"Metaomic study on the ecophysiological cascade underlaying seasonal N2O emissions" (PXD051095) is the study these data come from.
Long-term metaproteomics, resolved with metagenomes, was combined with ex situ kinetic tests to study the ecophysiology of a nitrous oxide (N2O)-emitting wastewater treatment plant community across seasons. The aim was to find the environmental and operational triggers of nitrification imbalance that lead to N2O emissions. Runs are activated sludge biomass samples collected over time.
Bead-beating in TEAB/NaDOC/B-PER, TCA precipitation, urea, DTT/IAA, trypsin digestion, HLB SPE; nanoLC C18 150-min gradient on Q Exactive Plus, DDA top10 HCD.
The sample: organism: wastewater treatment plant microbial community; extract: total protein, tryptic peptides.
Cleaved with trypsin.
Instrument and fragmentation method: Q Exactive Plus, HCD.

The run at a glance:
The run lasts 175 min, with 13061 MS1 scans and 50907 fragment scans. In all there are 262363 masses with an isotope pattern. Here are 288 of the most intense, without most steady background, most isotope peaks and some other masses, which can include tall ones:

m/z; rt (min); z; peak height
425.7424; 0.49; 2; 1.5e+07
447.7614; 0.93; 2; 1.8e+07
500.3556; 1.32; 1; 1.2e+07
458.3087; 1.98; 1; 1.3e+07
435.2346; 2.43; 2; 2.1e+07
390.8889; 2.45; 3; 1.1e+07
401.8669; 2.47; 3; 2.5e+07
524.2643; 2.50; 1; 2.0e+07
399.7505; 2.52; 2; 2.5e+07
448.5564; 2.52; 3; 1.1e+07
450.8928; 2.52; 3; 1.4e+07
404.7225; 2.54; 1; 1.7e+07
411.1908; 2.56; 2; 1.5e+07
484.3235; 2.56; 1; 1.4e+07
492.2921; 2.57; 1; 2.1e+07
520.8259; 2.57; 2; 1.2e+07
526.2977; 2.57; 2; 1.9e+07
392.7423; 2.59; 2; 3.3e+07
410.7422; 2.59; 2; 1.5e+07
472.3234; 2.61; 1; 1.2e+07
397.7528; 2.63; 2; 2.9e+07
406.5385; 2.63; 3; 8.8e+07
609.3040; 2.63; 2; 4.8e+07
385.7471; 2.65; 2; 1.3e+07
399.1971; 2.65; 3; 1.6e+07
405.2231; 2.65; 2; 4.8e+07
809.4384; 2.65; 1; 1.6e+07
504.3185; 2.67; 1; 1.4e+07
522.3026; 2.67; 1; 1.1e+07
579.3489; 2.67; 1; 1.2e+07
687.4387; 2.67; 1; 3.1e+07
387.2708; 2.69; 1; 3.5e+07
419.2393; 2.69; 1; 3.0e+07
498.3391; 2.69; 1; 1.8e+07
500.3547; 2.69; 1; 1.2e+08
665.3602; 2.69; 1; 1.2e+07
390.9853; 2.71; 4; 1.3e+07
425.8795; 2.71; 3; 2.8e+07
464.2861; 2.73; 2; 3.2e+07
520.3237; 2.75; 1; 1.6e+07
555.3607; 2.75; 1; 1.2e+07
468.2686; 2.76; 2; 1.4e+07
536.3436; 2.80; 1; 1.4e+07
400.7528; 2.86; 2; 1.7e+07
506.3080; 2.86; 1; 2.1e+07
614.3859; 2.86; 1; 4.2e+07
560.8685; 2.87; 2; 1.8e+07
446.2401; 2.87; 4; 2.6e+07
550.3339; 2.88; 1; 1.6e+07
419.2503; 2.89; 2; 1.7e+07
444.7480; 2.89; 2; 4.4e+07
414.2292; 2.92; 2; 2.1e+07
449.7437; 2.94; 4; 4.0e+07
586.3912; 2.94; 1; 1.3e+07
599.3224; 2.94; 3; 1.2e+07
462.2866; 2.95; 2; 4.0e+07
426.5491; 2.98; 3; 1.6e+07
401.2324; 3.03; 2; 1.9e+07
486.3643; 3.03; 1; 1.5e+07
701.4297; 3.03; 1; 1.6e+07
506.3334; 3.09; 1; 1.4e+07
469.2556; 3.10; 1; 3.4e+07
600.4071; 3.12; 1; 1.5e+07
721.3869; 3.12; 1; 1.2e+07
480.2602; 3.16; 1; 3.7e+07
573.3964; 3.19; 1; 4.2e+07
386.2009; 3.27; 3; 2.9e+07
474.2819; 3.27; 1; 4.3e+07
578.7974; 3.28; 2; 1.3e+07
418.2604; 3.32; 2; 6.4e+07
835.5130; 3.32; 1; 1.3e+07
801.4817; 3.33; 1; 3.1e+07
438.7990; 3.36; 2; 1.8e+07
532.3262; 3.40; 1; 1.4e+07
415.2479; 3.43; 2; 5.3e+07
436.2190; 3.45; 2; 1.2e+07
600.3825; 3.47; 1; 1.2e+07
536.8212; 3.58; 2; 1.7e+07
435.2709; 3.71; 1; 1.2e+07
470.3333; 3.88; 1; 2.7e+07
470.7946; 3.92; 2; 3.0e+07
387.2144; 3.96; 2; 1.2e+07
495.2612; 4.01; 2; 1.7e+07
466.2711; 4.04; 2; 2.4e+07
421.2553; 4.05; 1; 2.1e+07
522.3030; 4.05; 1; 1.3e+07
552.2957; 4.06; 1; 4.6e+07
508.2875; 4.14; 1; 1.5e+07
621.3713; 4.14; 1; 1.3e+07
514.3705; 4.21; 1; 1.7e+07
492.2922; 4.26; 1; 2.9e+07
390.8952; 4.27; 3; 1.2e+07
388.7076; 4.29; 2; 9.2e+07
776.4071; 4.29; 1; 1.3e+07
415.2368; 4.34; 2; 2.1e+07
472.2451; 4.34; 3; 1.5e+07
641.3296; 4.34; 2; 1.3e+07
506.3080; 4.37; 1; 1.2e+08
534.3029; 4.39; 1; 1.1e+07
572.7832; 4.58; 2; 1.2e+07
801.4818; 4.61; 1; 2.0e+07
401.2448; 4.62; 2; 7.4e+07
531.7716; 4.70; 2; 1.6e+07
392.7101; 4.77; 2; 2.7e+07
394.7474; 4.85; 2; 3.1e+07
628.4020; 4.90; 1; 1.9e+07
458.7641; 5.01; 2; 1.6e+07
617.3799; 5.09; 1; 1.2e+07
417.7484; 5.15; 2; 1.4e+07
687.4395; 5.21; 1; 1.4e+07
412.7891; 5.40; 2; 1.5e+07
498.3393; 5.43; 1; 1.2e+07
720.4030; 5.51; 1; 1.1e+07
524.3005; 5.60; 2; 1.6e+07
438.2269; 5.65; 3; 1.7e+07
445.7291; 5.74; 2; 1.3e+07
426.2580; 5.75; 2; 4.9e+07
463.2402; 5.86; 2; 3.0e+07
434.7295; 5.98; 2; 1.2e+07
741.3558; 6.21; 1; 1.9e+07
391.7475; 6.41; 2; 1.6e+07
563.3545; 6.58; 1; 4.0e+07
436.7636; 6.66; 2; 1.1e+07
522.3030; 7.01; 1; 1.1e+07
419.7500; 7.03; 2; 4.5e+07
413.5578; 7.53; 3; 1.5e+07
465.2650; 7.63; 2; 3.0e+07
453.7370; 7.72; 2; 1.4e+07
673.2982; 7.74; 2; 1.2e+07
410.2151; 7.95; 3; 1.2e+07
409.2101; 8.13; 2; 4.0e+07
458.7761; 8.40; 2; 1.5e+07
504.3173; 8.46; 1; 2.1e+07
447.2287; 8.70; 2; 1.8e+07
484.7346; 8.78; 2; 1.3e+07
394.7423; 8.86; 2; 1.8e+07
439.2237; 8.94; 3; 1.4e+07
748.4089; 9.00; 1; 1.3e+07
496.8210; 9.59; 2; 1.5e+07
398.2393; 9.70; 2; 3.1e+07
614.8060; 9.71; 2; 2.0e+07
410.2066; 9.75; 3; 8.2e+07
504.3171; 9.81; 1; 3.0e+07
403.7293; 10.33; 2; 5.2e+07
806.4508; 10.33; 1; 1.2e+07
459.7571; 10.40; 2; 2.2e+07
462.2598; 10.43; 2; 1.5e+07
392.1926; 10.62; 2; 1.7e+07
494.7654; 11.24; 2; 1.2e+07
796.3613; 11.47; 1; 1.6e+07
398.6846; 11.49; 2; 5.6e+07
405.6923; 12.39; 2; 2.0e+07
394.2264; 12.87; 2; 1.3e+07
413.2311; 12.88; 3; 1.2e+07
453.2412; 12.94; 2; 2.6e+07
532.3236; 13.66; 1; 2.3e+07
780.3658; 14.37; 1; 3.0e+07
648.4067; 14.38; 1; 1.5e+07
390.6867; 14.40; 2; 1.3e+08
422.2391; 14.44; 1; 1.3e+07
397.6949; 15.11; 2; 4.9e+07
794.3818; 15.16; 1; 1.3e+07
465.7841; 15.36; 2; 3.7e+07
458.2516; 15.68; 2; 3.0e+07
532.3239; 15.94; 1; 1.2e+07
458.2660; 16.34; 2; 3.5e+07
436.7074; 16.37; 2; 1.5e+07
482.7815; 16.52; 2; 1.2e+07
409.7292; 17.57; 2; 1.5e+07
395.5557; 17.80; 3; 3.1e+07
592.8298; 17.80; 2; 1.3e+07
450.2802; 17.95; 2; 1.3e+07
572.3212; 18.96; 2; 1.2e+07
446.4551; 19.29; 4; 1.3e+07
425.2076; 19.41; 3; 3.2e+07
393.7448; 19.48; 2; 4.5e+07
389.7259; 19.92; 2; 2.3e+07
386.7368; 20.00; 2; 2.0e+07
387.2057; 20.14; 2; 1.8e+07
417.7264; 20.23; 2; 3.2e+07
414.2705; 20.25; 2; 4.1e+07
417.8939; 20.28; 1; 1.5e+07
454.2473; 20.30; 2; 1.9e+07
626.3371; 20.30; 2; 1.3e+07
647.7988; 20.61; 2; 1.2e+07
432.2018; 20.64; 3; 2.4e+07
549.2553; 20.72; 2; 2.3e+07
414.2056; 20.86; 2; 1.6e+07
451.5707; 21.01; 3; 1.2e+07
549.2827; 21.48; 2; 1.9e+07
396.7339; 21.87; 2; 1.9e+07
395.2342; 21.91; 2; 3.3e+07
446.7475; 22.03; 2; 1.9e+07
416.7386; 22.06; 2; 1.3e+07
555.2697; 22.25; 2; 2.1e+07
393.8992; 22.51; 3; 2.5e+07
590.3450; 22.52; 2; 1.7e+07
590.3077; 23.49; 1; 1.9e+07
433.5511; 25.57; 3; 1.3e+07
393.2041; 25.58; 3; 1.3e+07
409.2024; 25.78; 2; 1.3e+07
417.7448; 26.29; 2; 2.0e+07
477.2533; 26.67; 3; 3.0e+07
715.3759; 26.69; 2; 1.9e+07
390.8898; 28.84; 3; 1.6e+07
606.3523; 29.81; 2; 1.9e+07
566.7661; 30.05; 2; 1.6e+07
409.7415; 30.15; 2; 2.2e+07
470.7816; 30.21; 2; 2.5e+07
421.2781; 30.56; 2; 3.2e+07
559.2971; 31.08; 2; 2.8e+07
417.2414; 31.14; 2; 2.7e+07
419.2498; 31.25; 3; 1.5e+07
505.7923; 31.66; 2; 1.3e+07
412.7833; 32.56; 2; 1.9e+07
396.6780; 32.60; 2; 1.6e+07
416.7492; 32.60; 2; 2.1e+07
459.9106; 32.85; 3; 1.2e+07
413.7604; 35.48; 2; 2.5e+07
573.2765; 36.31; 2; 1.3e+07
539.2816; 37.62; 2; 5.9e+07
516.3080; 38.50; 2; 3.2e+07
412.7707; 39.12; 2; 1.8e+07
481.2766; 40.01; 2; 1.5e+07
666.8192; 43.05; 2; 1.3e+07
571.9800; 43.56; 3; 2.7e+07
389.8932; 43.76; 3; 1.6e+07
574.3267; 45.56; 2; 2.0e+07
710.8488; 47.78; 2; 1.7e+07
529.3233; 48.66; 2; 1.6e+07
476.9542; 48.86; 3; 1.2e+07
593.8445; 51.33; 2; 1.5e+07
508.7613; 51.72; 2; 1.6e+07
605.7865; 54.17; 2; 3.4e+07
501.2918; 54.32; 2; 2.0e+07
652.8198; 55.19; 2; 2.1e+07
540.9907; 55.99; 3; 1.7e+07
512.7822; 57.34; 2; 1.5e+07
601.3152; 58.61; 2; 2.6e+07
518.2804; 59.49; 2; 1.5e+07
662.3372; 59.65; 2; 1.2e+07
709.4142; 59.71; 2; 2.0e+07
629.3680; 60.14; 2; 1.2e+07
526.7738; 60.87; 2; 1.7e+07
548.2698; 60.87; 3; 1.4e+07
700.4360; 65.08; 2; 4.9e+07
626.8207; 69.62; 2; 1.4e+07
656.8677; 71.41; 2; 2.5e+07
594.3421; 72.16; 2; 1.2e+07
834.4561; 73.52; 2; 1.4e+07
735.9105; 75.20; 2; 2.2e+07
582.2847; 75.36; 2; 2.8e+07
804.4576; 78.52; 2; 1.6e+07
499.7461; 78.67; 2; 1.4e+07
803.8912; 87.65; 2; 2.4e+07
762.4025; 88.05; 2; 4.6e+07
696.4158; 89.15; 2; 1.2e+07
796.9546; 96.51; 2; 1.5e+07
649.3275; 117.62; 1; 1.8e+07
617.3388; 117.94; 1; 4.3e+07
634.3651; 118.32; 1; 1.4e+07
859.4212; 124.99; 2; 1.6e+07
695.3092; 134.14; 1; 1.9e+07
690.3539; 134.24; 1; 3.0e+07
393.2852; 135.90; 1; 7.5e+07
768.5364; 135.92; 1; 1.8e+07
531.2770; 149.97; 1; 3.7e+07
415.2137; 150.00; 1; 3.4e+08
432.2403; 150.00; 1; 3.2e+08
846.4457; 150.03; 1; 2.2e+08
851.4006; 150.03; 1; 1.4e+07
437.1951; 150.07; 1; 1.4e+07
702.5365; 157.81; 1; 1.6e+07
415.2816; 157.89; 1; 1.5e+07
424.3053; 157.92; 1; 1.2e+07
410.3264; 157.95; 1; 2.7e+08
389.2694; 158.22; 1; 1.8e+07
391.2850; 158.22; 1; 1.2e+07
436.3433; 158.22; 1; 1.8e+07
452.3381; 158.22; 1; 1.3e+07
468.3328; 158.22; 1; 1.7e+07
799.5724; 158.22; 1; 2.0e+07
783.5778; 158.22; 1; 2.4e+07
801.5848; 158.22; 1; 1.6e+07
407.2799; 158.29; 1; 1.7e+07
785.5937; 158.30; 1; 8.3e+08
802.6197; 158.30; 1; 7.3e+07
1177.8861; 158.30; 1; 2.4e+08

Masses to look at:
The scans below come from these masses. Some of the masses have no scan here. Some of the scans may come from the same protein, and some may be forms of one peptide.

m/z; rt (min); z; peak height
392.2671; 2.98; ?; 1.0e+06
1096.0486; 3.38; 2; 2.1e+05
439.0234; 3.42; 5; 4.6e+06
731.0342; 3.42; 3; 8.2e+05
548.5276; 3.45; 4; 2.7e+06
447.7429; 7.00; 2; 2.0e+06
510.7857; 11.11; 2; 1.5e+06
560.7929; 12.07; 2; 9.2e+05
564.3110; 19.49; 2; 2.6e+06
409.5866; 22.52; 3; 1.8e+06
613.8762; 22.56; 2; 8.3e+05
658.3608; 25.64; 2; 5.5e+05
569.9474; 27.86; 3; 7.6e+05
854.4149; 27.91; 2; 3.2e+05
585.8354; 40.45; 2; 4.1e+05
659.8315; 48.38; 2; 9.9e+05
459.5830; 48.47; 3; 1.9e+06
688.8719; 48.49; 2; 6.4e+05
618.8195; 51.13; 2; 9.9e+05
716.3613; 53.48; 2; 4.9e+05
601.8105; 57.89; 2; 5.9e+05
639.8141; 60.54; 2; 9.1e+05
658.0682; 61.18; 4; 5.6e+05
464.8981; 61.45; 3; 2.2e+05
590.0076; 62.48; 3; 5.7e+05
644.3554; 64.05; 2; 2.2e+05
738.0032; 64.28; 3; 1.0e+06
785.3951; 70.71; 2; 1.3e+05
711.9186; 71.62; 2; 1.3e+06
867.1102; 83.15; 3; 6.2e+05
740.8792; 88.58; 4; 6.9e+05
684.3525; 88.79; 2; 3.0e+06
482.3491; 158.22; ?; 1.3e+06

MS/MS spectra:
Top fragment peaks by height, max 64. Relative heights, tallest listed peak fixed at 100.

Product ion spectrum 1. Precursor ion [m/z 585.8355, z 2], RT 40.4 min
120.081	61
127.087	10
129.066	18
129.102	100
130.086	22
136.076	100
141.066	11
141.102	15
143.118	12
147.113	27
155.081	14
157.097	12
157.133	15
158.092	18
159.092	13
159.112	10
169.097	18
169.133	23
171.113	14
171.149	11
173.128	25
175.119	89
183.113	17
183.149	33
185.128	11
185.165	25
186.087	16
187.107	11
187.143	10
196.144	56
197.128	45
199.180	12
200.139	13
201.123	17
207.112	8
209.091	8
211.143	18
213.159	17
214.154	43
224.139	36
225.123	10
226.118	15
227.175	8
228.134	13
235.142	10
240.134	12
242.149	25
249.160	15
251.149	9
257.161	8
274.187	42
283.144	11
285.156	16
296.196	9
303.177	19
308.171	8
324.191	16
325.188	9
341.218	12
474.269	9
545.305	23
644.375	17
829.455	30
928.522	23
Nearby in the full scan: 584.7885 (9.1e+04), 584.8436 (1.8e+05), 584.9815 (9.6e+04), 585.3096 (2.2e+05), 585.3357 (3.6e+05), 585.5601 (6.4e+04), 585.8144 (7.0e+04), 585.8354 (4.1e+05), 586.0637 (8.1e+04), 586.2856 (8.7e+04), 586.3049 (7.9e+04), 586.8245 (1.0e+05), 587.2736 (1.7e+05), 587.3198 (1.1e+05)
Candidate: QLVGQVAAEVR at M+1
Estimated probability: 99%
Peak annotations: y1-NH3 = 158.09, y1 = 175.12, a2 = 214.15, b2-H2O = 224.14, b2-NH3 = 225.12, b2 = 242.15, y2-NH3 = 257.16, y2 = 274.19, int(VGQ) = 285.16, b3-NH3 = 324.19, b3 = 341.22, y4 = 474.27, y5 = 545.31, y6 = 644.38, y8 = 829.46, y9 = 928.52

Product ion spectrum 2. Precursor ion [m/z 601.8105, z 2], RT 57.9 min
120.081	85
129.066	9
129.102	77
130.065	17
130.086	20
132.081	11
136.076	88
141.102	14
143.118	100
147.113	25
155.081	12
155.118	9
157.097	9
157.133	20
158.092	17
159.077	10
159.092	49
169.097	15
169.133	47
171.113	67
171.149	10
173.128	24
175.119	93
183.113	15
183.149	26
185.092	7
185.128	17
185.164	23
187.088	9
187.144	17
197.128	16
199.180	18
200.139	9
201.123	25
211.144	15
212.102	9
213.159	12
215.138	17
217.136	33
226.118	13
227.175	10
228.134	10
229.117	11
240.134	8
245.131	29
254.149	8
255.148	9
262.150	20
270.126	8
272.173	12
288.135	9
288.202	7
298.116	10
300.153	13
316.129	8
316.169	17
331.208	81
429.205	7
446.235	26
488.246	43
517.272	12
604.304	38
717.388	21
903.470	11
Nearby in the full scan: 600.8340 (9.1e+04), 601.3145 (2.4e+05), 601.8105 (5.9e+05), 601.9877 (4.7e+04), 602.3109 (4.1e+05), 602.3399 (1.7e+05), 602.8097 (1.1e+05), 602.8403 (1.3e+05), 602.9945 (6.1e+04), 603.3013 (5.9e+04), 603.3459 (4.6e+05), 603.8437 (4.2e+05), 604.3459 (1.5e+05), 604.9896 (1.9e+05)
Candidate: AVEWLSAN[+0.9840]GVR
Estimated probability: 99%
Peak annotations: a2 = 143.12, y1-NH3 = 158.09, imm W = 159.09, b2 = 171.11, y1 = 175.12, b3 = 300.15, y3 = 331.21, y4-NH3 = 429.21, y4 = 446.24, y5 = 517.27, y6 = 604.30, y7 = 717.39, y8 = 903.47

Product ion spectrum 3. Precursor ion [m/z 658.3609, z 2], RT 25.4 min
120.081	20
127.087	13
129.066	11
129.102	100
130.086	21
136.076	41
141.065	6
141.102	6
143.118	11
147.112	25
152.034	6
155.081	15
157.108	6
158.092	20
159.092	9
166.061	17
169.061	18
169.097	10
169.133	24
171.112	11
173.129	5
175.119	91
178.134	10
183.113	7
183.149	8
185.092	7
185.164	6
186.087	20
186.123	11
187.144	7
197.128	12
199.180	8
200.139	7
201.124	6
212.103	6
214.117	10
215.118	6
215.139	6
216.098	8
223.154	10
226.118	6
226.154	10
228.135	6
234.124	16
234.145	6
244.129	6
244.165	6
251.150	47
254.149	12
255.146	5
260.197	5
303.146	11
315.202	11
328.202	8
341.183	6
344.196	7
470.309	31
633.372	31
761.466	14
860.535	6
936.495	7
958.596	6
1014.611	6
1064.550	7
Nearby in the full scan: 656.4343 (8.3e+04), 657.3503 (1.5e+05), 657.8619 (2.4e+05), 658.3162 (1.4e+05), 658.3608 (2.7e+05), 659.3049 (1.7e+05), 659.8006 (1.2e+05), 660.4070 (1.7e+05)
Candidate: GQDGPVKYPVVR at M+1
Estimated probability: 99%
Peak annotations: imm Y = 136.08, y1-H2O = 157.11, a2 = 158.09, b2-NH3 = 169.06, y1 = 175.12, b2 = 186.09, int(GPV) = 254.15, y4 = 470.31, y5 = 633.37, y6 = 761.47, y7 = 860.54, y9 = 1014.61

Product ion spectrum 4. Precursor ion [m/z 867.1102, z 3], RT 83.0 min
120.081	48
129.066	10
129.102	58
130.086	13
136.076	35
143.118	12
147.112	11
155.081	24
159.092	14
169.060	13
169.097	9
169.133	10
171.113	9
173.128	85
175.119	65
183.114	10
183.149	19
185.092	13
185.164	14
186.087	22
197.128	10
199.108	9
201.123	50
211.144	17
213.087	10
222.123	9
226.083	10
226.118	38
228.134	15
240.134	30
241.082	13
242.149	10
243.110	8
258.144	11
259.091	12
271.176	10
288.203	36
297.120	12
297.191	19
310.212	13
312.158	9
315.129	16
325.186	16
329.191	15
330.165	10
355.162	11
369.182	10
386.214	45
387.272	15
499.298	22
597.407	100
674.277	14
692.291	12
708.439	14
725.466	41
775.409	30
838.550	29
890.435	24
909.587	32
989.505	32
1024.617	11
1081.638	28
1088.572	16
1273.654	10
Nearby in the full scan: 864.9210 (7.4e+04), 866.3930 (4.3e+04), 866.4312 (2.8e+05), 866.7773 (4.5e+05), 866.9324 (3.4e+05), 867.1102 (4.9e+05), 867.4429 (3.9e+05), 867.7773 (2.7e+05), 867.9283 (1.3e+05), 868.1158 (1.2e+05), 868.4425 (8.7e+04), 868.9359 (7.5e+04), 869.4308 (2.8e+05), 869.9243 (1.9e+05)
Candidate: EKDGFDPGAVTTGNQGDAIQPLVLR at M+1
Estimated probability: 85%
Peak annotations: imm F = 120.08, y1 = 175.12, int(PGA) = 226.12, int(GAV) = 228.13, b2-H2O = 240.13, b2 = 258.14, y2-NH3 = 271.18, y2 = 288.20, int(PLV) = 310.21, int(PGAV) = 325.19, b3-H2O = 355.16, y3 = 387.27, y5 = 597.41, b6-H2O = 674.28, b6 = 692.29, y6-NH3 = 708.44, y6 = 725.47, y7 = 838.55, y8 = 909.59, y9 = 1024.62, y10 = 1081.64

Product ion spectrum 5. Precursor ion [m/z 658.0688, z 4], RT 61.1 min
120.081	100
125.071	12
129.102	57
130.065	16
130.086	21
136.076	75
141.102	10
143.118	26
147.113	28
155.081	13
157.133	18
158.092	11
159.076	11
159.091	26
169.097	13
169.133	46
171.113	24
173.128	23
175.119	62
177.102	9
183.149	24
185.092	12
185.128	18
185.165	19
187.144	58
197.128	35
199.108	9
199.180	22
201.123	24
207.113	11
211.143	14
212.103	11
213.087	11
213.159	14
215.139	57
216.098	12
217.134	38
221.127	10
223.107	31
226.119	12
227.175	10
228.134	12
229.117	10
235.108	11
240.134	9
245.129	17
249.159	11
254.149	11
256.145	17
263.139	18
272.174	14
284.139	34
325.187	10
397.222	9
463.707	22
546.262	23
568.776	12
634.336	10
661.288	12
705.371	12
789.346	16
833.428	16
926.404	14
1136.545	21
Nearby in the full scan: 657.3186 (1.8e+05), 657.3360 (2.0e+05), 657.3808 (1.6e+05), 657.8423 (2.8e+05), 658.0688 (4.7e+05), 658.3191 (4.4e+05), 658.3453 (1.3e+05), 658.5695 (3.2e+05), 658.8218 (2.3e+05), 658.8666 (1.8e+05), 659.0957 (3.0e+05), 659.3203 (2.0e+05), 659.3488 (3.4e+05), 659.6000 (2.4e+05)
Candidate: VPFSANHSGAPWLEPIHQDANGER
Estimated probability: 90%
Peak annotations: imm F = 120.08, y1-NH3 = 158.09, imm W = 159.09, a2 = 169.13, y1 = 175.12, b2 = 197.13, int(SGA) = 216.10, int(GAP) = 226.12, int(PWL) = 397.22, y8^2 = 463.71, y5 = 546.26, y10^2 = 568.78, y6 = 661.29, y7 = 789.35, y8 = 926.40, y10 = 1136.55

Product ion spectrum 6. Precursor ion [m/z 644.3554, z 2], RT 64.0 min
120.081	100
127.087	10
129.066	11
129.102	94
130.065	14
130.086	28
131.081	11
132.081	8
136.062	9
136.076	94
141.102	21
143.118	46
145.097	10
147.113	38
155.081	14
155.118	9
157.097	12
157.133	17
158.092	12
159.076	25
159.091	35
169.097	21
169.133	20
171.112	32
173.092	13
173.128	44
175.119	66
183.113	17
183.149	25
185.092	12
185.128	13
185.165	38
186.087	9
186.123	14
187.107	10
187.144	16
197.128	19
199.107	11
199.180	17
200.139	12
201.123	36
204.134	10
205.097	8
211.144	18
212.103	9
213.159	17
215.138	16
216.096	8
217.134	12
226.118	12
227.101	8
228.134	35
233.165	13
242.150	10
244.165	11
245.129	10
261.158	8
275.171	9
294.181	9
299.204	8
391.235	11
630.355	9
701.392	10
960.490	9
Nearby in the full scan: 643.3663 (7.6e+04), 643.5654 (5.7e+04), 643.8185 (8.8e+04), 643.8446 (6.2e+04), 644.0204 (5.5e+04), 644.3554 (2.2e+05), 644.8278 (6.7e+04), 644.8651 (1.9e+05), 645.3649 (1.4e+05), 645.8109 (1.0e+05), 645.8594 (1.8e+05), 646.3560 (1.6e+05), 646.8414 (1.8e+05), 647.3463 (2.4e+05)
Candidate: AVGVMQAALEAAR at M+1
Estimated probability: 75%
Peak annotations: a2 = 143.12, y1-NH3 = 158.09, b2 = 171.11, y1 = 175.12, a3 = 200.14, b3 = 228.13, y6 = 630.36, y7 = 701.39, y9 = 960.49

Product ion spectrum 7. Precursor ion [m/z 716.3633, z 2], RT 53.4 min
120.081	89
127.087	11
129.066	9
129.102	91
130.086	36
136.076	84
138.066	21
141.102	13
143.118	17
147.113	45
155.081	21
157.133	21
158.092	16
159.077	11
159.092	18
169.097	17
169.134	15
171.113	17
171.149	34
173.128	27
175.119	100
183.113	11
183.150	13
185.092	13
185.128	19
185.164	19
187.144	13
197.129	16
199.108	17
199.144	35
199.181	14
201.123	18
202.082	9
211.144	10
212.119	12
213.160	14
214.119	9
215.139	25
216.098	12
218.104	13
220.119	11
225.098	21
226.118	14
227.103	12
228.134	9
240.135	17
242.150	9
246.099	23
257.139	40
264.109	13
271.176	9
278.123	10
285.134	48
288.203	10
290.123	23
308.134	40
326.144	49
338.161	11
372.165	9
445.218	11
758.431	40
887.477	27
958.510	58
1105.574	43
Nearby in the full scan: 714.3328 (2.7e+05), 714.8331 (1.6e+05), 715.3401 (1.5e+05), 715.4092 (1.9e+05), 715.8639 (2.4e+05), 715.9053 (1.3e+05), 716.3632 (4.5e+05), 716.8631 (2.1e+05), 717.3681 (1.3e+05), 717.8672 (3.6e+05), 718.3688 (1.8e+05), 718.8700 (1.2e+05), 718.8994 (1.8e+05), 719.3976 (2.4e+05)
Candidate: TSHFAEGGWGIIR at M+1
Estimated probability: 65%
Competing matches: TSHFAEGGWGILR at M+1, probability 30%
I/L variants: identical fragment masses.
Peak annotations (first sequence): imm F = 120.08, y1-NH3 = 158.09, imm W = 159.09, y1 = 175.12, y2-NH3 = 271.18, y2 = 288.20, b3-H2O = 308.13, b3 = 326.14, int(SHF) = 372.17, y7 = 758.43, y8 = 887.48, y9 = 958.51, y10 = 1105.57

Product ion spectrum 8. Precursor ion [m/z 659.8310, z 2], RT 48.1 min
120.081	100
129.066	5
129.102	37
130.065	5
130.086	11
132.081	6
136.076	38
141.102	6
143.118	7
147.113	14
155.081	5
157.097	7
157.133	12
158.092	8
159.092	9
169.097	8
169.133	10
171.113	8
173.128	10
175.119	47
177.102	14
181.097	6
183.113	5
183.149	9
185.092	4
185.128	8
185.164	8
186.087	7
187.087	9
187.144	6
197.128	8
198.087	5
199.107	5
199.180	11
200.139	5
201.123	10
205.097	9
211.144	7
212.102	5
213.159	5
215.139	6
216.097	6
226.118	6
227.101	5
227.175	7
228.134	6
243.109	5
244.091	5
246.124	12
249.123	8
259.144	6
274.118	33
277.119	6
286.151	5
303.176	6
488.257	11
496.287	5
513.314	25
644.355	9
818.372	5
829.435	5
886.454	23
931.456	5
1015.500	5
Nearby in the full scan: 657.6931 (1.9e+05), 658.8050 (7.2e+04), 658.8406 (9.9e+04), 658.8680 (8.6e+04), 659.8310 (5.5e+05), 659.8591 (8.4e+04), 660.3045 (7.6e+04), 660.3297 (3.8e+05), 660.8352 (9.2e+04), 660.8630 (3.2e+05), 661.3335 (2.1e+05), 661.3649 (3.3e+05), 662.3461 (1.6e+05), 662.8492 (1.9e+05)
Candidate: VGFEGGQMPLQR
Estimated probability: 95%
Peak annotations: imm F = 120.08, a2 = 129.10, b2 = 157.10, y1-NH3 = 158.09, y1 = 175.12, int(GGQ) = 243.11, int(EGG) = 244.09, b3-H2O = 286.15, y2 = 303.18, y4-NH3 = 496.29, y4 = 513.31, y5 = 644.36, y7 = 829.44, y8 = 886.45, y9 = 1015.50

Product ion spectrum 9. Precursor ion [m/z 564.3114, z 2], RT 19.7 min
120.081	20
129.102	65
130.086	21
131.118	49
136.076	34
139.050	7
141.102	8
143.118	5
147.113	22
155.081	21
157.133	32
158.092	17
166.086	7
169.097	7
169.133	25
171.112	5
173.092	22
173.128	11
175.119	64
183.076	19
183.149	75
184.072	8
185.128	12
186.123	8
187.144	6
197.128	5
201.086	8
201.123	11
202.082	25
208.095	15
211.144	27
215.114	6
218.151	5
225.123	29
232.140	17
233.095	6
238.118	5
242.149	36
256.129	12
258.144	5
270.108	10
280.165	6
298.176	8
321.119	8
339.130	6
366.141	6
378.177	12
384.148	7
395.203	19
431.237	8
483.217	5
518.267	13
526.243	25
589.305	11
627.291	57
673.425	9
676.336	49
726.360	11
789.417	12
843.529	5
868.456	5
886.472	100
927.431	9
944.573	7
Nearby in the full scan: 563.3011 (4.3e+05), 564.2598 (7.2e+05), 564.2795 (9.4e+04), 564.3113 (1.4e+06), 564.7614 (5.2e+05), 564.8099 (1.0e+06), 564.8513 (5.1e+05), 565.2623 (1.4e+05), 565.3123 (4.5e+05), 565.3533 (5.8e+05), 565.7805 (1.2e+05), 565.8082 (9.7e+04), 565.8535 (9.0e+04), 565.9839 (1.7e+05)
Candidate: IQPLSASGAGAR
Estimated probability: 99%
Peak annotations: y1-NH3 = 158.09, y1 = 175.12, b2-NH3 = 225.12, b2 = 242.15, int(PLS-H2O) = 280.17, int(PLS) = 298.18, y5 = 431.24, y6 = 518.27, y7 = 589.31, y8 = 676.34, y9 = 789.42, y10-H2O = 868.46, y10 = 886.47

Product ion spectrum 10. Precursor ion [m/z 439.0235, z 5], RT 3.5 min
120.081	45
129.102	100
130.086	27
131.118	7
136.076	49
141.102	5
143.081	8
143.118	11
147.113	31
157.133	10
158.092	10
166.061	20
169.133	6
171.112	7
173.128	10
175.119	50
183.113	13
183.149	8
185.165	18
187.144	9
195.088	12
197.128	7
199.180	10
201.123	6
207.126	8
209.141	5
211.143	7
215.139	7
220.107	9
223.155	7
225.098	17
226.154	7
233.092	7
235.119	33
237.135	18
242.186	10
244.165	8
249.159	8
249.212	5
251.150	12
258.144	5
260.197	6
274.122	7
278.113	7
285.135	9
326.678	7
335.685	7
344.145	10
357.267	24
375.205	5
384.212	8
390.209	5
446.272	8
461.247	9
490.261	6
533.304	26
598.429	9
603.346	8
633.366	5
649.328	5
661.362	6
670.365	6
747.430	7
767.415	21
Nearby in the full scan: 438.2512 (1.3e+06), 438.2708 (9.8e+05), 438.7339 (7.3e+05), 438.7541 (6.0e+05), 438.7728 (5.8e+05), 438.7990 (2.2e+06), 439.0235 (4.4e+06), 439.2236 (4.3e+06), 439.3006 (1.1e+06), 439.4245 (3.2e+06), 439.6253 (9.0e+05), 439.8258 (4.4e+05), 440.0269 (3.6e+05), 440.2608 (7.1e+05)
Candidate: LVHGGSEVFHSHHPHSGTIR
Estimated probability: 90%
Peak annotations: imm F = 120.08, y1-NH3 = 158.09, y1 = 175.12, a2 = 185.17, y6-H2O^2 = 326.68, y6^2 = 335.69, y7-H2O^2 = 375.21, y7^2 = 384.21, b8^2 = 390.21, y4 = 446.27, y5 = 533.30, y6 = 670.37, y7 = 767.42

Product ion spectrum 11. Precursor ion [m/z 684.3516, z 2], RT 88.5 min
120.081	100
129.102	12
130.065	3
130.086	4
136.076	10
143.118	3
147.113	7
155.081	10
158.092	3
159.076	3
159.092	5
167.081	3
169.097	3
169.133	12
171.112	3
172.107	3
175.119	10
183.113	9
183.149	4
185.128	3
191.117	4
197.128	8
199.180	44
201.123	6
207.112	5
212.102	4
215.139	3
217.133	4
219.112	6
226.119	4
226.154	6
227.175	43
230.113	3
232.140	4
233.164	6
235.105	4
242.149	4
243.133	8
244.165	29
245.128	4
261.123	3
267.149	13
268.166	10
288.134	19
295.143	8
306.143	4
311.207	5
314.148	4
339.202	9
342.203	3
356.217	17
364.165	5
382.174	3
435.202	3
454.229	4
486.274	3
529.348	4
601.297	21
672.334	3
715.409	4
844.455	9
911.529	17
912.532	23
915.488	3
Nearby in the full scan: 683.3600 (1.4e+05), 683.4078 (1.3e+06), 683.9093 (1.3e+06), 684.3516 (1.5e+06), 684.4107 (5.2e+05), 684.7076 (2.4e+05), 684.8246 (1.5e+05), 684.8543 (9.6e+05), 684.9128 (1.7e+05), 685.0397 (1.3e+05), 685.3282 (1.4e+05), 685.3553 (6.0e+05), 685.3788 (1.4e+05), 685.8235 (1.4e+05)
Candidate: ASFFAPGLAFDPK
Estimated probability: 98%
Peak annotations: imm F = 120.08, y1-H2O = 129.10, y1-NH3 = 130.09, y1 = 147.11, b2 = 159.08, int(APG) = 226.12, y2-H2O = 226.15, int(GLA) = 242.15, y2 = 244.17, int(PGL) = 268.17, b3-H2O = 288.13, b3 = 306.14, int(APGL) = 339.20, int(SFF-H2O) = 364.17, int(SFF) = 382.17, b4-H2O = 435.20, int(PGLAFD) = 601.30, y8 = 844.46, y9 = 915.49

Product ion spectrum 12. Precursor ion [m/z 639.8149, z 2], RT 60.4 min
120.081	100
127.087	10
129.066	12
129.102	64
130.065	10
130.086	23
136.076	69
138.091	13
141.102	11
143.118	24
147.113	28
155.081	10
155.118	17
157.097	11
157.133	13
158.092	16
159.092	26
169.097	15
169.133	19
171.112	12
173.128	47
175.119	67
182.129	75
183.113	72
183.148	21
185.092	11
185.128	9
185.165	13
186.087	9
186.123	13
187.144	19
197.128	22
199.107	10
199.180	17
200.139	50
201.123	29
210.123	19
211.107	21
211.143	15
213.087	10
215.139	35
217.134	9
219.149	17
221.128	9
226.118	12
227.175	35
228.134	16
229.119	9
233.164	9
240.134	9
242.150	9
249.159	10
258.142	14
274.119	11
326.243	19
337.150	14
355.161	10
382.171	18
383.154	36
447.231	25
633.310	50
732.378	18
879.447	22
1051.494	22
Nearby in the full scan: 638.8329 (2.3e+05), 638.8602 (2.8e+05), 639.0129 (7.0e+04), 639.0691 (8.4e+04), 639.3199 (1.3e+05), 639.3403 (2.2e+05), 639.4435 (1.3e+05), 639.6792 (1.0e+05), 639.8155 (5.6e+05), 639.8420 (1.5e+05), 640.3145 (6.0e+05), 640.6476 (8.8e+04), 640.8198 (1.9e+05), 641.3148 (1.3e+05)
Candidate: QVGDFVWSNAR
Estimated probability: 99%
Peak annotations: imm F = 120.08, y1-NH3 = 158.09, imm W = 159.09, y1 = 175.12, a2 = 200.14, b2-H2O = 210.12, b2-NH3 = 211.11, b2 = 228.13, b4-H2O = 382.17, b4-NH3 = 383.15, y4 = 447.23, y5 = 633.31, y6 = 732.38, y7 = 879.45, y9 = 1051.49

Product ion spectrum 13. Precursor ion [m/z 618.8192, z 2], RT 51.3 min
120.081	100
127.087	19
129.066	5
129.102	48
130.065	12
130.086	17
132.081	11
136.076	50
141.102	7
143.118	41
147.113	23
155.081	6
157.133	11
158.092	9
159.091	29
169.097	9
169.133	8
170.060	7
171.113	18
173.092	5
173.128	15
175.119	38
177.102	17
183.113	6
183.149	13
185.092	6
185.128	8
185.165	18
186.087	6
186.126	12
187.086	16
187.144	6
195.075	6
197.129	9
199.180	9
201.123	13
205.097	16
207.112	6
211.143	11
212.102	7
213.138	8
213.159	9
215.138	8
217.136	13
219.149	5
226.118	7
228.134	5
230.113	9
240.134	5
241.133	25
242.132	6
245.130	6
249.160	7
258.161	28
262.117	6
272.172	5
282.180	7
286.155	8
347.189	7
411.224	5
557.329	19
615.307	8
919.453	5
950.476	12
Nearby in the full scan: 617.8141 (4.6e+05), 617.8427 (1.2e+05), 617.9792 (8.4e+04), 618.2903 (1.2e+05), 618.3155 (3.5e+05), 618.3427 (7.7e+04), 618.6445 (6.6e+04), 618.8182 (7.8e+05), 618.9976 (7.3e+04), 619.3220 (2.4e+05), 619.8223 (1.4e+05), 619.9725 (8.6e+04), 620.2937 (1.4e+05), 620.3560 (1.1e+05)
Candidate: AVFGSSMPLAEK
Estimated probability: 90%
Peak annotations: imm F = 120.08, y1-H2O = 129.10, y1-NH3 = 130.09, a2 = 143.12, y1 = 147.11, b2 = 171.11, int(PLA) = 282.18, y3 = 347.19, int(PLAE) = 411.22, y5 = 557.33, y9 = 919.45

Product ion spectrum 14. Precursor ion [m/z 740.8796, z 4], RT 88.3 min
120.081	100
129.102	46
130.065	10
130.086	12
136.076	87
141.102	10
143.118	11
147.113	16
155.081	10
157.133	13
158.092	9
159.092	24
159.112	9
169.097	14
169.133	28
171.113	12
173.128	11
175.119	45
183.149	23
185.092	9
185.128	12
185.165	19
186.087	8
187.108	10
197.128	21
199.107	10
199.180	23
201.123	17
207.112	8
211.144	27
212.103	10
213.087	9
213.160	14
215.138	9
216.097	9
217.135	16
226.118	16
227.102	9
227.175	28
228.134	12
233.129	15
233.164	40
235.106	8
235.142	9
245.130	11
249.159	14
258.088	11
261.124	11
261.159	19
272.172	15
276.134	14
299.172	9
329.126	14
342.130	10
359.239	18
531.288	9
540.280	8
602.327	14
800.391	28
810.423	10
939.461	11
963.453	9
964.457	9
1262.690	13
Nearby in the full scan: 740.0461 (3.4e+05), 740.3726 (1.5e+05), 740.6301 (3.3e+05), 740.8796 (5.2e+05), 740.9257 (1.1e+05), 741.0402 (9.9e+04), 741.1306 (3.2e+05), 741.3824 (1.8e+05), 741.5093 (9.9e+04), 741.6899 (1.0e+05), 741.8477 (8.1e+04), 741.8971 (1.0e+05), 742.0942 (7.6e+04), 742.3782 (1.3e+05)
Candidate: IFQPC[+57.0215]AVDKPEDPVTPLIEAHAGDALR at M+1
Estimated probability: 90%
Peak annotations: imm F = 120.08, y1-NH3 = 158.09, y1 = 175.12, a2 = 233.16, b2 = 261.16, int(PC[+57.0215]A) = 329.13, int(PED) = 342.13, y3 = 359.24, y5 = 531.29, y6 = 602.33, y8 = 810.42, y9 = 939.46, y12 = 1262.69

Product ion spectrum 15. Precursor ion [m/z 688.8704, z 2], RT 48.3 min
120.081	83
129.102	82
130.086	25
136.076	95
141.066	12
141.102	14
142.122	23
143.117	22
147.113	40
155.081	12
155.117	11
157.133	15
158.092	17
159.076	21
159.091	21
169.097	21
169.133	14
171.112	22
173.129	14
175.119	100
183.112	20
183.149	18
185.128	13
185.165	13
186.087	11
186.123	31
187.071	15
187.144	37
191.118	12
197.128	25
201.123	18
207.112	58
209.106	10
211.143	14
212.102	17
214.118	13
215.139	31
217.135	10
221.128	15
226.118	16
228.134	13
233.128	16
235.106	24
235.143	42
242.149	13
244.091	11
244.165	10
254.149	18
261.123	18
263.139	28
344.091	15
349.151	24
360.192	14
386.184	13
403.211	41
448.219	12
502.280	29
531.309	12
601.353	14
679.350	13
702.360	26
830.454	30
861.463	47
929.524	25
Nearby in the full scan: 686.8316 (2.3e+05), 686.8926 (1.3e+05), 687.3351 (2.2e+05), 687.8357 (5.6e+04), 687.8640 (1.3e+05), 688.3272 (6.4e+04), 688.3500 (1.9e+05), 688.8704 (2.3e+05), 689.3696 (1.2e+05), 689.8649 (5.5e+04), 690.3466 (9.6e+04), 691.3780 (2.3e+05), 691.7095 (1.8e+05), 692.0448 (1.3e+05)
Candidate: SFNVVALDRPMK
Estimated probability: 99%
Peak annotations: imm F = 120.08, y1-H2O = 129.10, y1-NH3 = 130.09, y1 = 147.11, a2 = 207.11, b2 = 235.11, y2-NH3 = 261.12, b3 = 349.15, b4 = 448.22, y4 = 531.31, y7 = 830.45, y8 = 929.52

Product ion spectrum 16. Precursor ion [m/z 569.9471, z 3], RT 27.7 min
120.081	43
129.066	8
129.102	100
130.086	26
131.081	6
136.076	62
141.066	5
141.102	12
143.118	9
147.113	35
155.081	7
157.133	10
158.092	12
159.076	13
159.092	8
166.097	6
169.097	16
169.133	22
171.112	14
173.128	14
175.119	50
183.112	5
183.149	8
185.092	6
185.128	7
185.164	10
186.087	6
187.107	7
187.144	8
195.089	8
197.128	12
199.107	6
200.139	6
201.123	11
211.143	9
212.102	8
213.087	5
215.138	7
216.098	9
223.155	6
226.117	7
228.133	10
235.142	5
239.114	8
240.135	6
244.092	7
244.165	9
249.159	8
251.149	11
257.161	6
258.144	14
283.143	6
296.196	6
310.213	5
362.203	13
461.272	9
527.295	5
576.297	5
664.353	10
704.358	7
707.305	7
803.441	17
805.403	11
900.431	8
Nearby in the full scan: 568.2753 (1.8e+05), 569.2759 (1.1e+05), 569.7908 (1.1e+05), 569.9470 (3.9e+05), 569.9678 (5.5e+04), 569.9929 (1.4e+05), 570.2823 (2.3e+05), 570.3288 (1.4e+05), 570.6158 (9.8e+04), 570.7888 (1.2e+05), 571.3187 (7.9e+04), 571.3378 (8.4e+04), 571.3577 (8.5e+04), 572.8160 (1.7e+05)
Candidate: GSQYRDPVTGADVSQK
Estimated probability: 90%
Peak annotations: y1-H2O = 129.10, y1-NH3 = 130.09, imm Y = 136.08, y1 = 147.11, int(GAD) = 244.09, y2-H2O = 257.16, y2-NH3 = 258.14, y3 = 362.20, y4 = 461.27, y5 = 576.30, y7 = 704.36, b6 = 707.31, y8 = 805.40

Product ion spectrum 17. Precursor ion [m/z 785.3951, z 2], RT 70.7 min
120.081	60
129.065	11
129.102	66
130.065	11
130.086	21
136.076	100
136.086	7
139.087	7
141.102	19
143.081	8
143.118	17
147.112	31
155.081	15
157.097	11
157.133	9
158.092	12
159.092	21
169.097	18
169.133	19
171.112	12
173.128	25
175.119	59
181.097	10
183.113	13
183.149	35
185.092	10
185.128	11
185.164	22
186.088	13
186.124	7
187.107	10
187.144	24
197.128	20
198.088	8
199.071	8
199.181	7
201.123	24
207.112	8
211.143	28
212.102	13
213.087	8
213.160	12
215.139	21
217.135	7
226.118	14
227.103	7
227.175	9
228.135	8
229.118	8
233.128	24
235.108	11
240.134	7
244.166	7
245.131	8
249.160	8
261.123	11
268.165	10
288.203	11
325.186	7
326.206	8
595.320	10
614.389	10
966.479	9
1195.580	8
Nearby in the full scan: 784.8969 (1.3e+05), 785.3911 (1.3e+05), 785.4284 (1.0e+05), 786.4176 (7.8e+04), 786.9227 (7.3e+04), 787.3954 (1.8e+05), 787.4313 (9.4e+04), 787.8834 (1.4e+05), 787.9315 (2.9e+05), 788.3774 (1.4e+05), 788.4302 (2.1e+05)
Candidate: LPYTQSGQWGYLR at M+1
Estimated probability: 55%
Peak annotations: imm Y = 136.08, y1-NH3 = 158.09, imm W = 159.09, y1 = 175.12, a2 = 183.15, b2 = 211.14, y2 = 288.20, y8 = 966.48, y10 = 1195.58

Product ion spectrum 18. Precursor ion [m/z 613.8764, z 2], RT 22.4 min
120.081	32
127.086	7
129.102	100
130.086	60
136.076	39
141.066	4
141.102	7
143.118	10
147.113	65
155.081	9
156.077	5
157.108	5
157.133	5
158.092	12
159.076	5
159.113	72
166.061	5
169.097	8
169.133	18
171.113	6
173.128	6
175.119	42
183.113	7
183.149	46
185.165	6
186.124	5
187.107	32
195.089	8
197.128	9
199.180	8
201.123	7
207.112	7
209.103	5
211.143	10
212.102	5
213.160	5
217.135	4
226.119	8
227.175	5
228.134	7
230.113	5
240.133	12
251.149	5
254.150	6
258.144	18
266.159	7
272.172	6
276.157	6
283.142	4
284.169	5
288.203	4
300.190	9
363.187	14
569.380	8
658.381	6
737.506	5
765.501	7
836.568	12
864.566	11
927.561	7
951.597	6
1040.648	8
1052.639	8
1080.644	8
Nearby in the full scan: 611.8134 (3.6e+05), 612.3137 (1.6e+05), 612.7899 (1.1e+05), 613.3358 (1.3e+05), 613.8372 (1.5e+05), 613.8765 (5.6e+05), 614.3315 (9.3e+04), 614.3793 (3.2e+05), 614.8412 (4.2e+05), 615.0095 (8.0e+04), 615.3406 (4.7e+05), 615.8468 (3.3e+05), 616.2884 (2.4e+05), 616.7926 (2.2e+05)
Candidate: SVIIRPVVSEK
Estimated probability: 99%
Peak annotations: y1-H2O = 129.10, y1-NH3 = 130.09, y1 = 147.11, a2 = 159.11, b2-H2O = 169.10, b2 = 187.11, y2-H2O = 258.14, y2 = 276.16, b3 = 300.19, y3 = 363.19, b5 = 569.38, y6 = 658.38, a7 = 737.51, b7 = 765.50, a8 = 836.57, b8 = 864.57, y8 = 927.56, b9 = 951.60, y9 = 1040.65, a10 = 1052.64, b10 = 1080.64

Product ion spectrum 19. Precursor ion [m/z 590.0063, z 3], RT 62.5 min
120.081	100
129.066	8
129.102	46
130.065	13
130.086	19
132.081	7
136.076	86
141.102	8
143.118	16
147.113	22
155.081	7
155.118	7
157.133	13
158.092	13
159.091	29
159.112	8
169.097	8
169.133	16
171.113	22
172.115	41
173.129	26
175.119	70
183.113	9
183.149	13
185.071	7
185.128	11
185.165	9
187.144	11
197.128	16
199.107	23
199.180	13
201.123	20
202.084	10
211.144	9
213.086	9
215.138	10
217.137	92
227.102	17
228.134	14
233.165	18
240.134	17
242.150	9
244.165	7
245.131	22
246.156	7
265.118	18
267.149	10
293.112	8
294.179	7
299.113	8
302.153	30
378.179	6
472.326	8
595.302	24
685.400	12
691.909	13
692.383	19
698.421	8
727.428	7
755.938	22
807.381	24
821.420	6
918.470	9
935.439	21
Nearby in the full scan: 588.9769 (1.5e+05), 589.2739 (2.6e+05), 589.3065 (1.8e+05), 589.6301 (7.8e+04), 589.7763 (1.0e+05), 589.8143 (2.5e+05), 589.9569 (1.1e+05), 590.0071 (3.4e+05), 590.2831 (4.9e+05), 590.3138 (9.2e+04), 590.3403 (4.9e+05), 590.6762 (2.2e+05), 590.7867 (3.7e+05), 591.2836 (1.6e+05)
Candidate: GSLGAGGSLITRPEILAR
Estimated probability: 90%
Peak annotations: y1-NH3 = 158.09, y1 = 175.12, b3-H2O = 240.13, y2 = 246.16, y4 = 472.33, y13^2 = 691.91, y6 = 698.42, y14^2 = 727.43, y15^2 = 755.94

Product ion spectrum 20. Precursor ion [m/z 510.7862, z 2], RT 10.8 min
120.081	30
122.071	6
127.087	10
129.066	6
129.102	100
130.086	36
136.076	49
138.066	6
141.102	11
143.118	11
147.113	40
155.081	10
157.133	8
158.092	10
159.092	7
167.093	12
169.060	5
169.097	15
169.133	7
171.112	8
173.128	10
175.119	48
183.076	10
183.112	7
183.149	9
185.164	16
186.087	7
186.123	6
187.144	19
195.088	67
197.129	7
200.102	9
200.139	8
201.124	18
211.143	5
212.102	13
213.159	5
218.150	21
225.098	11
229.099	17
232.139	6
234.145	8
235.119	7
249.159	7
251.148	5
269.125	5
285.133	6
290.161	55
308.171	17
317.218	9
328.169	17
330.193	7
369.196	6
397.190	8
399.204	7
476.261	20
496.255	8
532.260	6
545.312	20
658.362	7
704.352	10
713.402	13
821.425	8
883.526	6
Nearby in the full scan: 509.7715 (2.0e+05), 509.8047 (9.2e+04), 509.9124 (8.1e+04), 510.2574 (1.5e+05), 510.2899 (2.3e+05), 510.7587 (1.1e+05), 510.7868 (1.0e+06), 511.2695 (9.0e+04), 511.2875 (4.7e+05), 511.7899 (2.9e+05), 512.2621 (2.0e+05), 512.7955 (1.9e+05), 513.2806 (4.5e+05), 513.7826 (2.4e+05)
Candidate: HGLPAPMVAK
Estimated probability: 99%
Peak annotations: y1-H2O = 129.10, y1-NH3 = 130.09, y1 = 147.11, a2 = 167.09, b2 = 195.09, y2-H2O = 200.14, y2-NH3 = 201.12, y2 = 218.15, b3-H2O = 290.16, b3 = 308.17, y3 = 317.22, int(PMV) = 328.17, int(PAPM) = 397.19, int(APMV) = 399.20, b5 = 476.26, int(PAPMV) = 496.26, y5 = 545.31, b7 = 704.35, y7 = 713.40

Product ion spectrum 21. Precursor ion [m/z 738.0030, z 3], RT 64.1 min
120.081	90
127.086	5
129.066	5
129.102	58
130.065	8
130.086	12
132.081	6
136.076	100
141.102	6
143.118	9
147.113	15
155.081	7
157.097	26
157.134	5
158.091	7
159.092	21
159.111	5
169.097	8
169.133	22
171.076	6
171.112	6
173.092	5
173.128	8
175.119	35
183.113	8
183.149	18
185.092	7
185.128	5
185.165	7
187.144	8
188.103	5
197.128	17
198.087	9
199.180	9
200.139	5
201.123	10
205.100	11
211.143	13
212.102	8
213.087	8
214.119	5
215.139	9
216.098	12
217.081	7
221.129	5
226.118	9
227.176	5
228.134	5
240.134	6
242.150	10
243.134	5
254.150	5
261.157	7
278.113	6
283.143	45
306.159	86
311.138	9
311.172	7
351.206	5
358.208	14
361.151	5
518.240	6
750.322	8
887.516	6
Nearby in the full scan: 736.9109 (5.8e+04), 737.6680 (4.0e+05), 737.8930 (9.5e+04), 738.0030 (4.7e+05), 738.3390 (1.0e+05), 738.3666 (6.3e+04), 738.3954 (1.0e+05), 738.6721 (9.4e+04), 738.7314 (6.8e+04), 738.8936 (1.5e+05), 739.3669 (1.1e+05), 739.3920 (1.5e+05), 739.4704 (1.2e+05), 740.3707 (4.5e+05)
Candidate: FYNTLQVGNAHTDTMPDMR at M+1
Estimated probability: 30%
Peak annotations: imm F = 120.08, int(VG-CO) = 129.10, imm Y = 136.08, int(VG) = 157.10, y1-NH3 = 158.09, y1 = 175.12, int(PD-CO) = 185.09, int(TL-CO) = 187.14, int(NT-CO) = 188.10, int(TL-H2O) = 197.13, int(NT-H2O) = 198.09, int(QV-CO) = 200.14, int(PD) = 213.09, int(TL) = 215.14, int(NT) = 216.10, int(TD) = 217.08, int(QV) = 228.13, int(LQ) = 242.15, int(YN) = 278.11, a2 = 283.14, y2 = 306.16, b2 = 311.14, y4 = 518.24, y6 = 750.32

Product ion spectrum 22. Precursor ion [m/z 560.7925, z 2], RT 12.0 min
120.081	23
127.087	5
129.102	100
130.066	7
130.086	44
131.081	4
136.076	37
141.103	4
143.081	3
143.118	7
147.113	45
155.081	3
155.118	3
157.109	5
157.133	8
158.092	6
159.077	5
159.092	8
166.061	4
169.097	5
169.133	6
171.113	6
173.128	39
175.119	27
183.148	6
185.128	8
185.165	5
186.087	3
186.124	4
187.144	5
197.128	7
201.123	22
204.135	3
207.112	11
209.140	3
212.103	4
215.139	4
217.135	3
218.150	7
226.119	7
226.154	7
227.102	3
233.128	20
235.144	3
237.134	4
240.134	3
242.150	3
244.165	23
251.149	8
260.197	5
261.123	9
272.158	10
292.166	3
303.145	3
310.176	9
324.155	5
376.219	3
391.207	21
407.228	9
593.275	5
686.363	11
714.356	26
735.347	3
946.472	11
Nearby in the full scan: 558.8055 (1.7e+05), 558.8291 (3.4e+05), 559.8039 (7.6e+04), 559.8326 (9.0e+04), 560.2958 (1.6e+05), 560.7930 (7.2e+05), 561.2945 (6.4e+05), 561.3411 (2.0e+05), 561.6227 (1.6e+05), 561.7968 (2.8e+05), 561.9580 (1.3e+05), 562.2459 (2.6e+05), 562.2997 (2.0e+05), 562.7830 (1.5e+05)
Candidate: AYRPPEPYK
Estimated probability: 95%
Peak annotations: y1-H2O = 129.10, y1-NH3 = 130.09, imm Y = 136.08, y1 = 147.11, a2 = 207.11, y2-H2O = 292.17, y2 = 310.18, int(PPE) = 324.16, b3 = 391.21, y3 = 407.23, a6 = 686.36, b6 = 714.36

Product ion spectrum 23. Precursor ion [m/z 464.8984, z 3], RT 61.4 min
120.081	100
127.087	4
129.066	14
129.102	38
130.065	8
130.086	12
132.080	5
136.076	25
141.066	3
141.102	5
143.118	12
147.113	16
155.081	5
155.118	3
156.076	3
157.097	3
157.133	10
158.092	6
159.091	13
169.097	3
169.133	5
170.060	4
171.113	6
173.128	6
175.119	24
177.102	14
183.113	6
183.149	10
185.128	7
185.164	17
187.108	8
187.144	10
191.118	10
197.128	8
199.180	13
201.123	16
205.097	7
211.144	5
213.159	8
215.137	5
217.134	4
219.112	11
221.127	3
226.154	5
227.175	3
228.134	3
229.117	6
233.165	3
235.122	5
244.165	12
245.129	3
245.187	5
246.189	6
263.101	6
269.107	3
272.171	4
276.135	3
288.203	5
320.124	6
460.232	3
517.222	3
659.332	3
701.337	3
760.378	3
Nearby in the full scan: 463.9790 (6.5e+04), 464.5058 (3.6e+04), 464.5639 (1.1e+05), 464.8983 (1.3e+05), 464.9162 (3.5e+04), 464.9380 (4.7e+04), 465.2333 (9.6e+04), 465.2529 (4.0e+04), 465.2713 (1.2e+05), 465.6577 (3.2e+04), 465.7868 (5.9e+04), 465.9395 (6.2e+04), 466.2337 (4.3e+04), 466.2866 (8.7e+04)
Candidate: GAAGFDITFMHPK at M+1
Estimated probability: 85%
Peak annotations: imm F = 120.08, b2 = 129.07, y1-H2O = 129.10, y1-NH3 = 130.09, y1 = 147.11, y3^2 = 191.12, y2-H2O = 226.15, y2 = 244.17, int(AGF) = 276.14, int(GFD) = 320.12, int(TFMH) = 517.22, y5 = 659.33, y6 = 760.38

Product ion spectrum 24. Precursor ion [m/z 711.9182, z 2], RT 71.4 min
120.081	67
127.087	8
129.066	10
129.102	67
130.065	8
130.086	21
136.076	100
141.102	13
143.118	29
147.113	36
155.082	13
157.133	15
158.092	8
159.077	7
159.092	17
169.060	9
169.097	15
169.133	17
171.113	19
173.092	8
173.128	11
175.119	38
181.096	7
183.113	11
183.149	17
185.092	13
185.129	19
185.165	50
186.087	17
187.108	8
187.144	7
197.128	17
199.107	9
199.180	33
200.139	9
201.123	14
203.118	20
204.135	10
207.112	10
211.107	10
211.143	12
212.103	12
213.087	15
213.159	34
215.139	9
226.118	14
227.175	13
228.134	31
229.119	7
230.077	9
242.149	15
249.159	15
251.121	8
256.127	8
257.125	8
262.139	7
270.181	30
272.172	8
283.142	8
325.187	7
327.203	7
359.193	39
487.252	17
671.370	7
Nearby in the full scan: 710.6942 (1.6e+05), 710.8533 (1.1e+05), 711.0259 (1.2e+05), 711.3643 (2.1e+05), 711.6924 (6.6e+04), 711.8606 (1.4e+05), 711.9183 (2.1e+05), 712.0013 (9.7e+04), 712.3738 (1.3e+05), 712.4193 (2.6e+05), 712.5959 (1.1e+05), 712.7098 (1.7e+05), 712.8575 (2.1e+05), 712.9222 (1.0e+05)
Candidate: VLGIQQIAIGAPDK
Estimated probability: 99%
Peak annotations: y1-H2O = 129.10, y1-NH3 = 130.09, y1 = 147.11, a2 = 185.17, b2 = 213.16, int(GAP) = 226.12, int(AIG) = 242.15, y2 = 262.14, b3 = 270.18, y3 = 359.19, y5 = 487.25, y7 = 671.37

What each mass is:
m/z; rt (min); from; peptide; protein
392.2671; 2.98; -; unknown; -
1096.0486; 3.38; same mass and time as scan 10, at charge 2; LVHGGSEVFHSHHPHSGTIR; Plastocyanin-like domain-containing protein (D8P7X5)
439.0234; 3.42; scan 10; LVHGGSEVFHSHHPHSGTIR; Plastocyanin-like domain-containing protein (D8P7X5)
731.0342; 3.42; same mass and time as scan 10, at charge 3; LVHGGSEVFHSHHPHSGTIR; Plastocyanin-like domain-containing protein (D8P7X5)
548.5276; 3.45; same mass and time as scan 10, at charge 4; LVHGGSEVFHSHHPHSGTIR; Plastocyanin-like domain-containing protein (D8P7X5)
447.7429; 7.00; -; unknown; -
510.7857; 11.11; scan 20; HGLPAPMVAK; Plastocyanin-like domain-containing protein (D8P7X5)
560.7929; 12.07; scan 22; AYRPPEPYK; rplF
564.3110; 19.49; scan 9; IQPLSASGAGAR; Plastocyanin-like domain-containing protein (D8P7X5)
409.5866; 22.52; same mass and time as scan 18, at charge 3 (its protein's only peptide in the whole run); SVIIRPVVSEK; rplW (rests on one peptide)
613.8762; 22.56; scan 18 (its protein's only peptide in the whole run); SVIIRPVVSEK; rplW (rests on one peptide)
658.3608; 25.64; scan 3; GQDGPVKYPVVR at M+1; Plastocyanin-like domain-containing protein (D8P7X5)
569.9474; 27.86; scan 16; GSQYRDPVTGADVSQK; Plastocyanin-like domain-containing protein (D8P7X5)
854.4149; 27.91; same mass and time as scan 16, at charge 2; GSQYRDPVTGADVSQK; Plastocyanin-like domain-containing protein (D8P7X5)
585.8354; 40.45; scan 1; QLVGQVAAEVR at M+1; rplF
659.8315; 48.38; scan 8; VGFEGGQMPLQR; rplO
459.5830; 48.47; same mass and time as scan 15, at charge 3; SFNVVALDRPMK; Plastocyanin-like domain-containing protein (D8P7X5)
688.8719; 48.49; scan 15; SFNVVALDRPMK; Plastocyanin-like domain-containing protein (D8P7X5)
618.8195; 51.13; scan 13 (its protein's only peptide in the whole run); AVFGSSMPLAEK; DUF47 family protein (A0ABX1U0V6) (rests on one peptide)
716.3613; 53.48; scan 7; TSHFAEGGWGIIR at M+1 (I or L uncertain); Plastocyanin-like domain-containing protein (D8P7X5)
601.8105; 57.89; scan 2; AVEWLSAN[+0.9840]GVR; VOC family protein (A0ABX1U472)
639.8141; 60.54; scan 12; QVGDFVWSNAR; Plastocyanin-like domain-containing protein (D8P7X5)
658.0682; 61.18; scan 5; VPFSANHSGAPWLEPIHQDANGER; Plastocyanin-like domain-containing protein (D8P7X5)
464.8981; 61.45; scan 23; GAAGFDITFMHPK at M+1; VOC family protein (A0ABX1U472)
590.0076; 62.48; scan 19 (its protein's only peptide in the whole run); GSLGAGGSLITRPEILAR; Putative Acyl-CoA dehydrogenase (R4Z4A0) (rests on one peptide)
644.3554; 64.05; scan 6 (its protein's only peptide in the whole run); AVGVMQAALEAAR at M+1 (uncertain); Putative Acyl-CoA dehydrogenase (R4Z4A0), if the peptide is right (rests on one peptide)
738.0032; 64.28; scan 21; FYNTLQVGNAHTDTMPDMR at M+1 (only a guess); Plastocyanin-like domain-containing protein (D8P7X5), if the peptide is right
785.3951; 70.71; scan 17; LPYTQSGQWGYLR at M+1 (uncertain); Plastocyanin-like domain-containing protein (D8P7X5), if the peptide is right
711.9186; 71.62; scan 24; VLGIQQIAIGAPDK; VOC family protein (A0ABX1U472)
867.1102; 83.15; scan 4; EKDGFDPGAVTTGNQGDAIQPLVLR at M+1; Plastocyanin-like domain-containing protein (D8P7X5)
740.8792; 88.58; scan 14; IFQPC[+57.0215]AVDKPEDPVTPLIEAHAGDALR at M+1; Plastocyanin-like domain-containing protein (D8P7X5)
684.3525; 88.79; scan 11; ASFFAPGLAFDPK; Plastocyanin-like domain-containing protein (D8P7X5)
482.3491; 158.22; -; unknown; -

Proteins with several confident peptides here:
- Scans 1 and 22: 2 peptides of Large ribosomal subunit protein uL6 (rplF, A0A6A7RY62, Candidatus Accumulibacter). These scans cover residues 139-158 of its 178 residues.
- Scans 2, 23 and 24: 3 peptides of VOC family protein (E4Q23_19930, A0ABX1U472, Candidatus Accumulibacter). These scans cover residues 8-21, 95-105 and 114-126 of its 157 residues.
- Scans 3, 4, 5, 7, 9, 10, 11, 12, 14, 15, 16 and 20: 12 peptides of Plastocyanin-like domain-containing protein (NIDE3937, D8P7X5, Nitrospira defluvii). These scans cover residues 198-222, 442-461, 477-488, 701-724, 867-876, 1211-1223, 1260-1271, 1339-1351, 1414-1429, 1502-1528, 1586-1596 and 1618-1629 of its 1645 residues. Scans 17 and 21 may belong here too.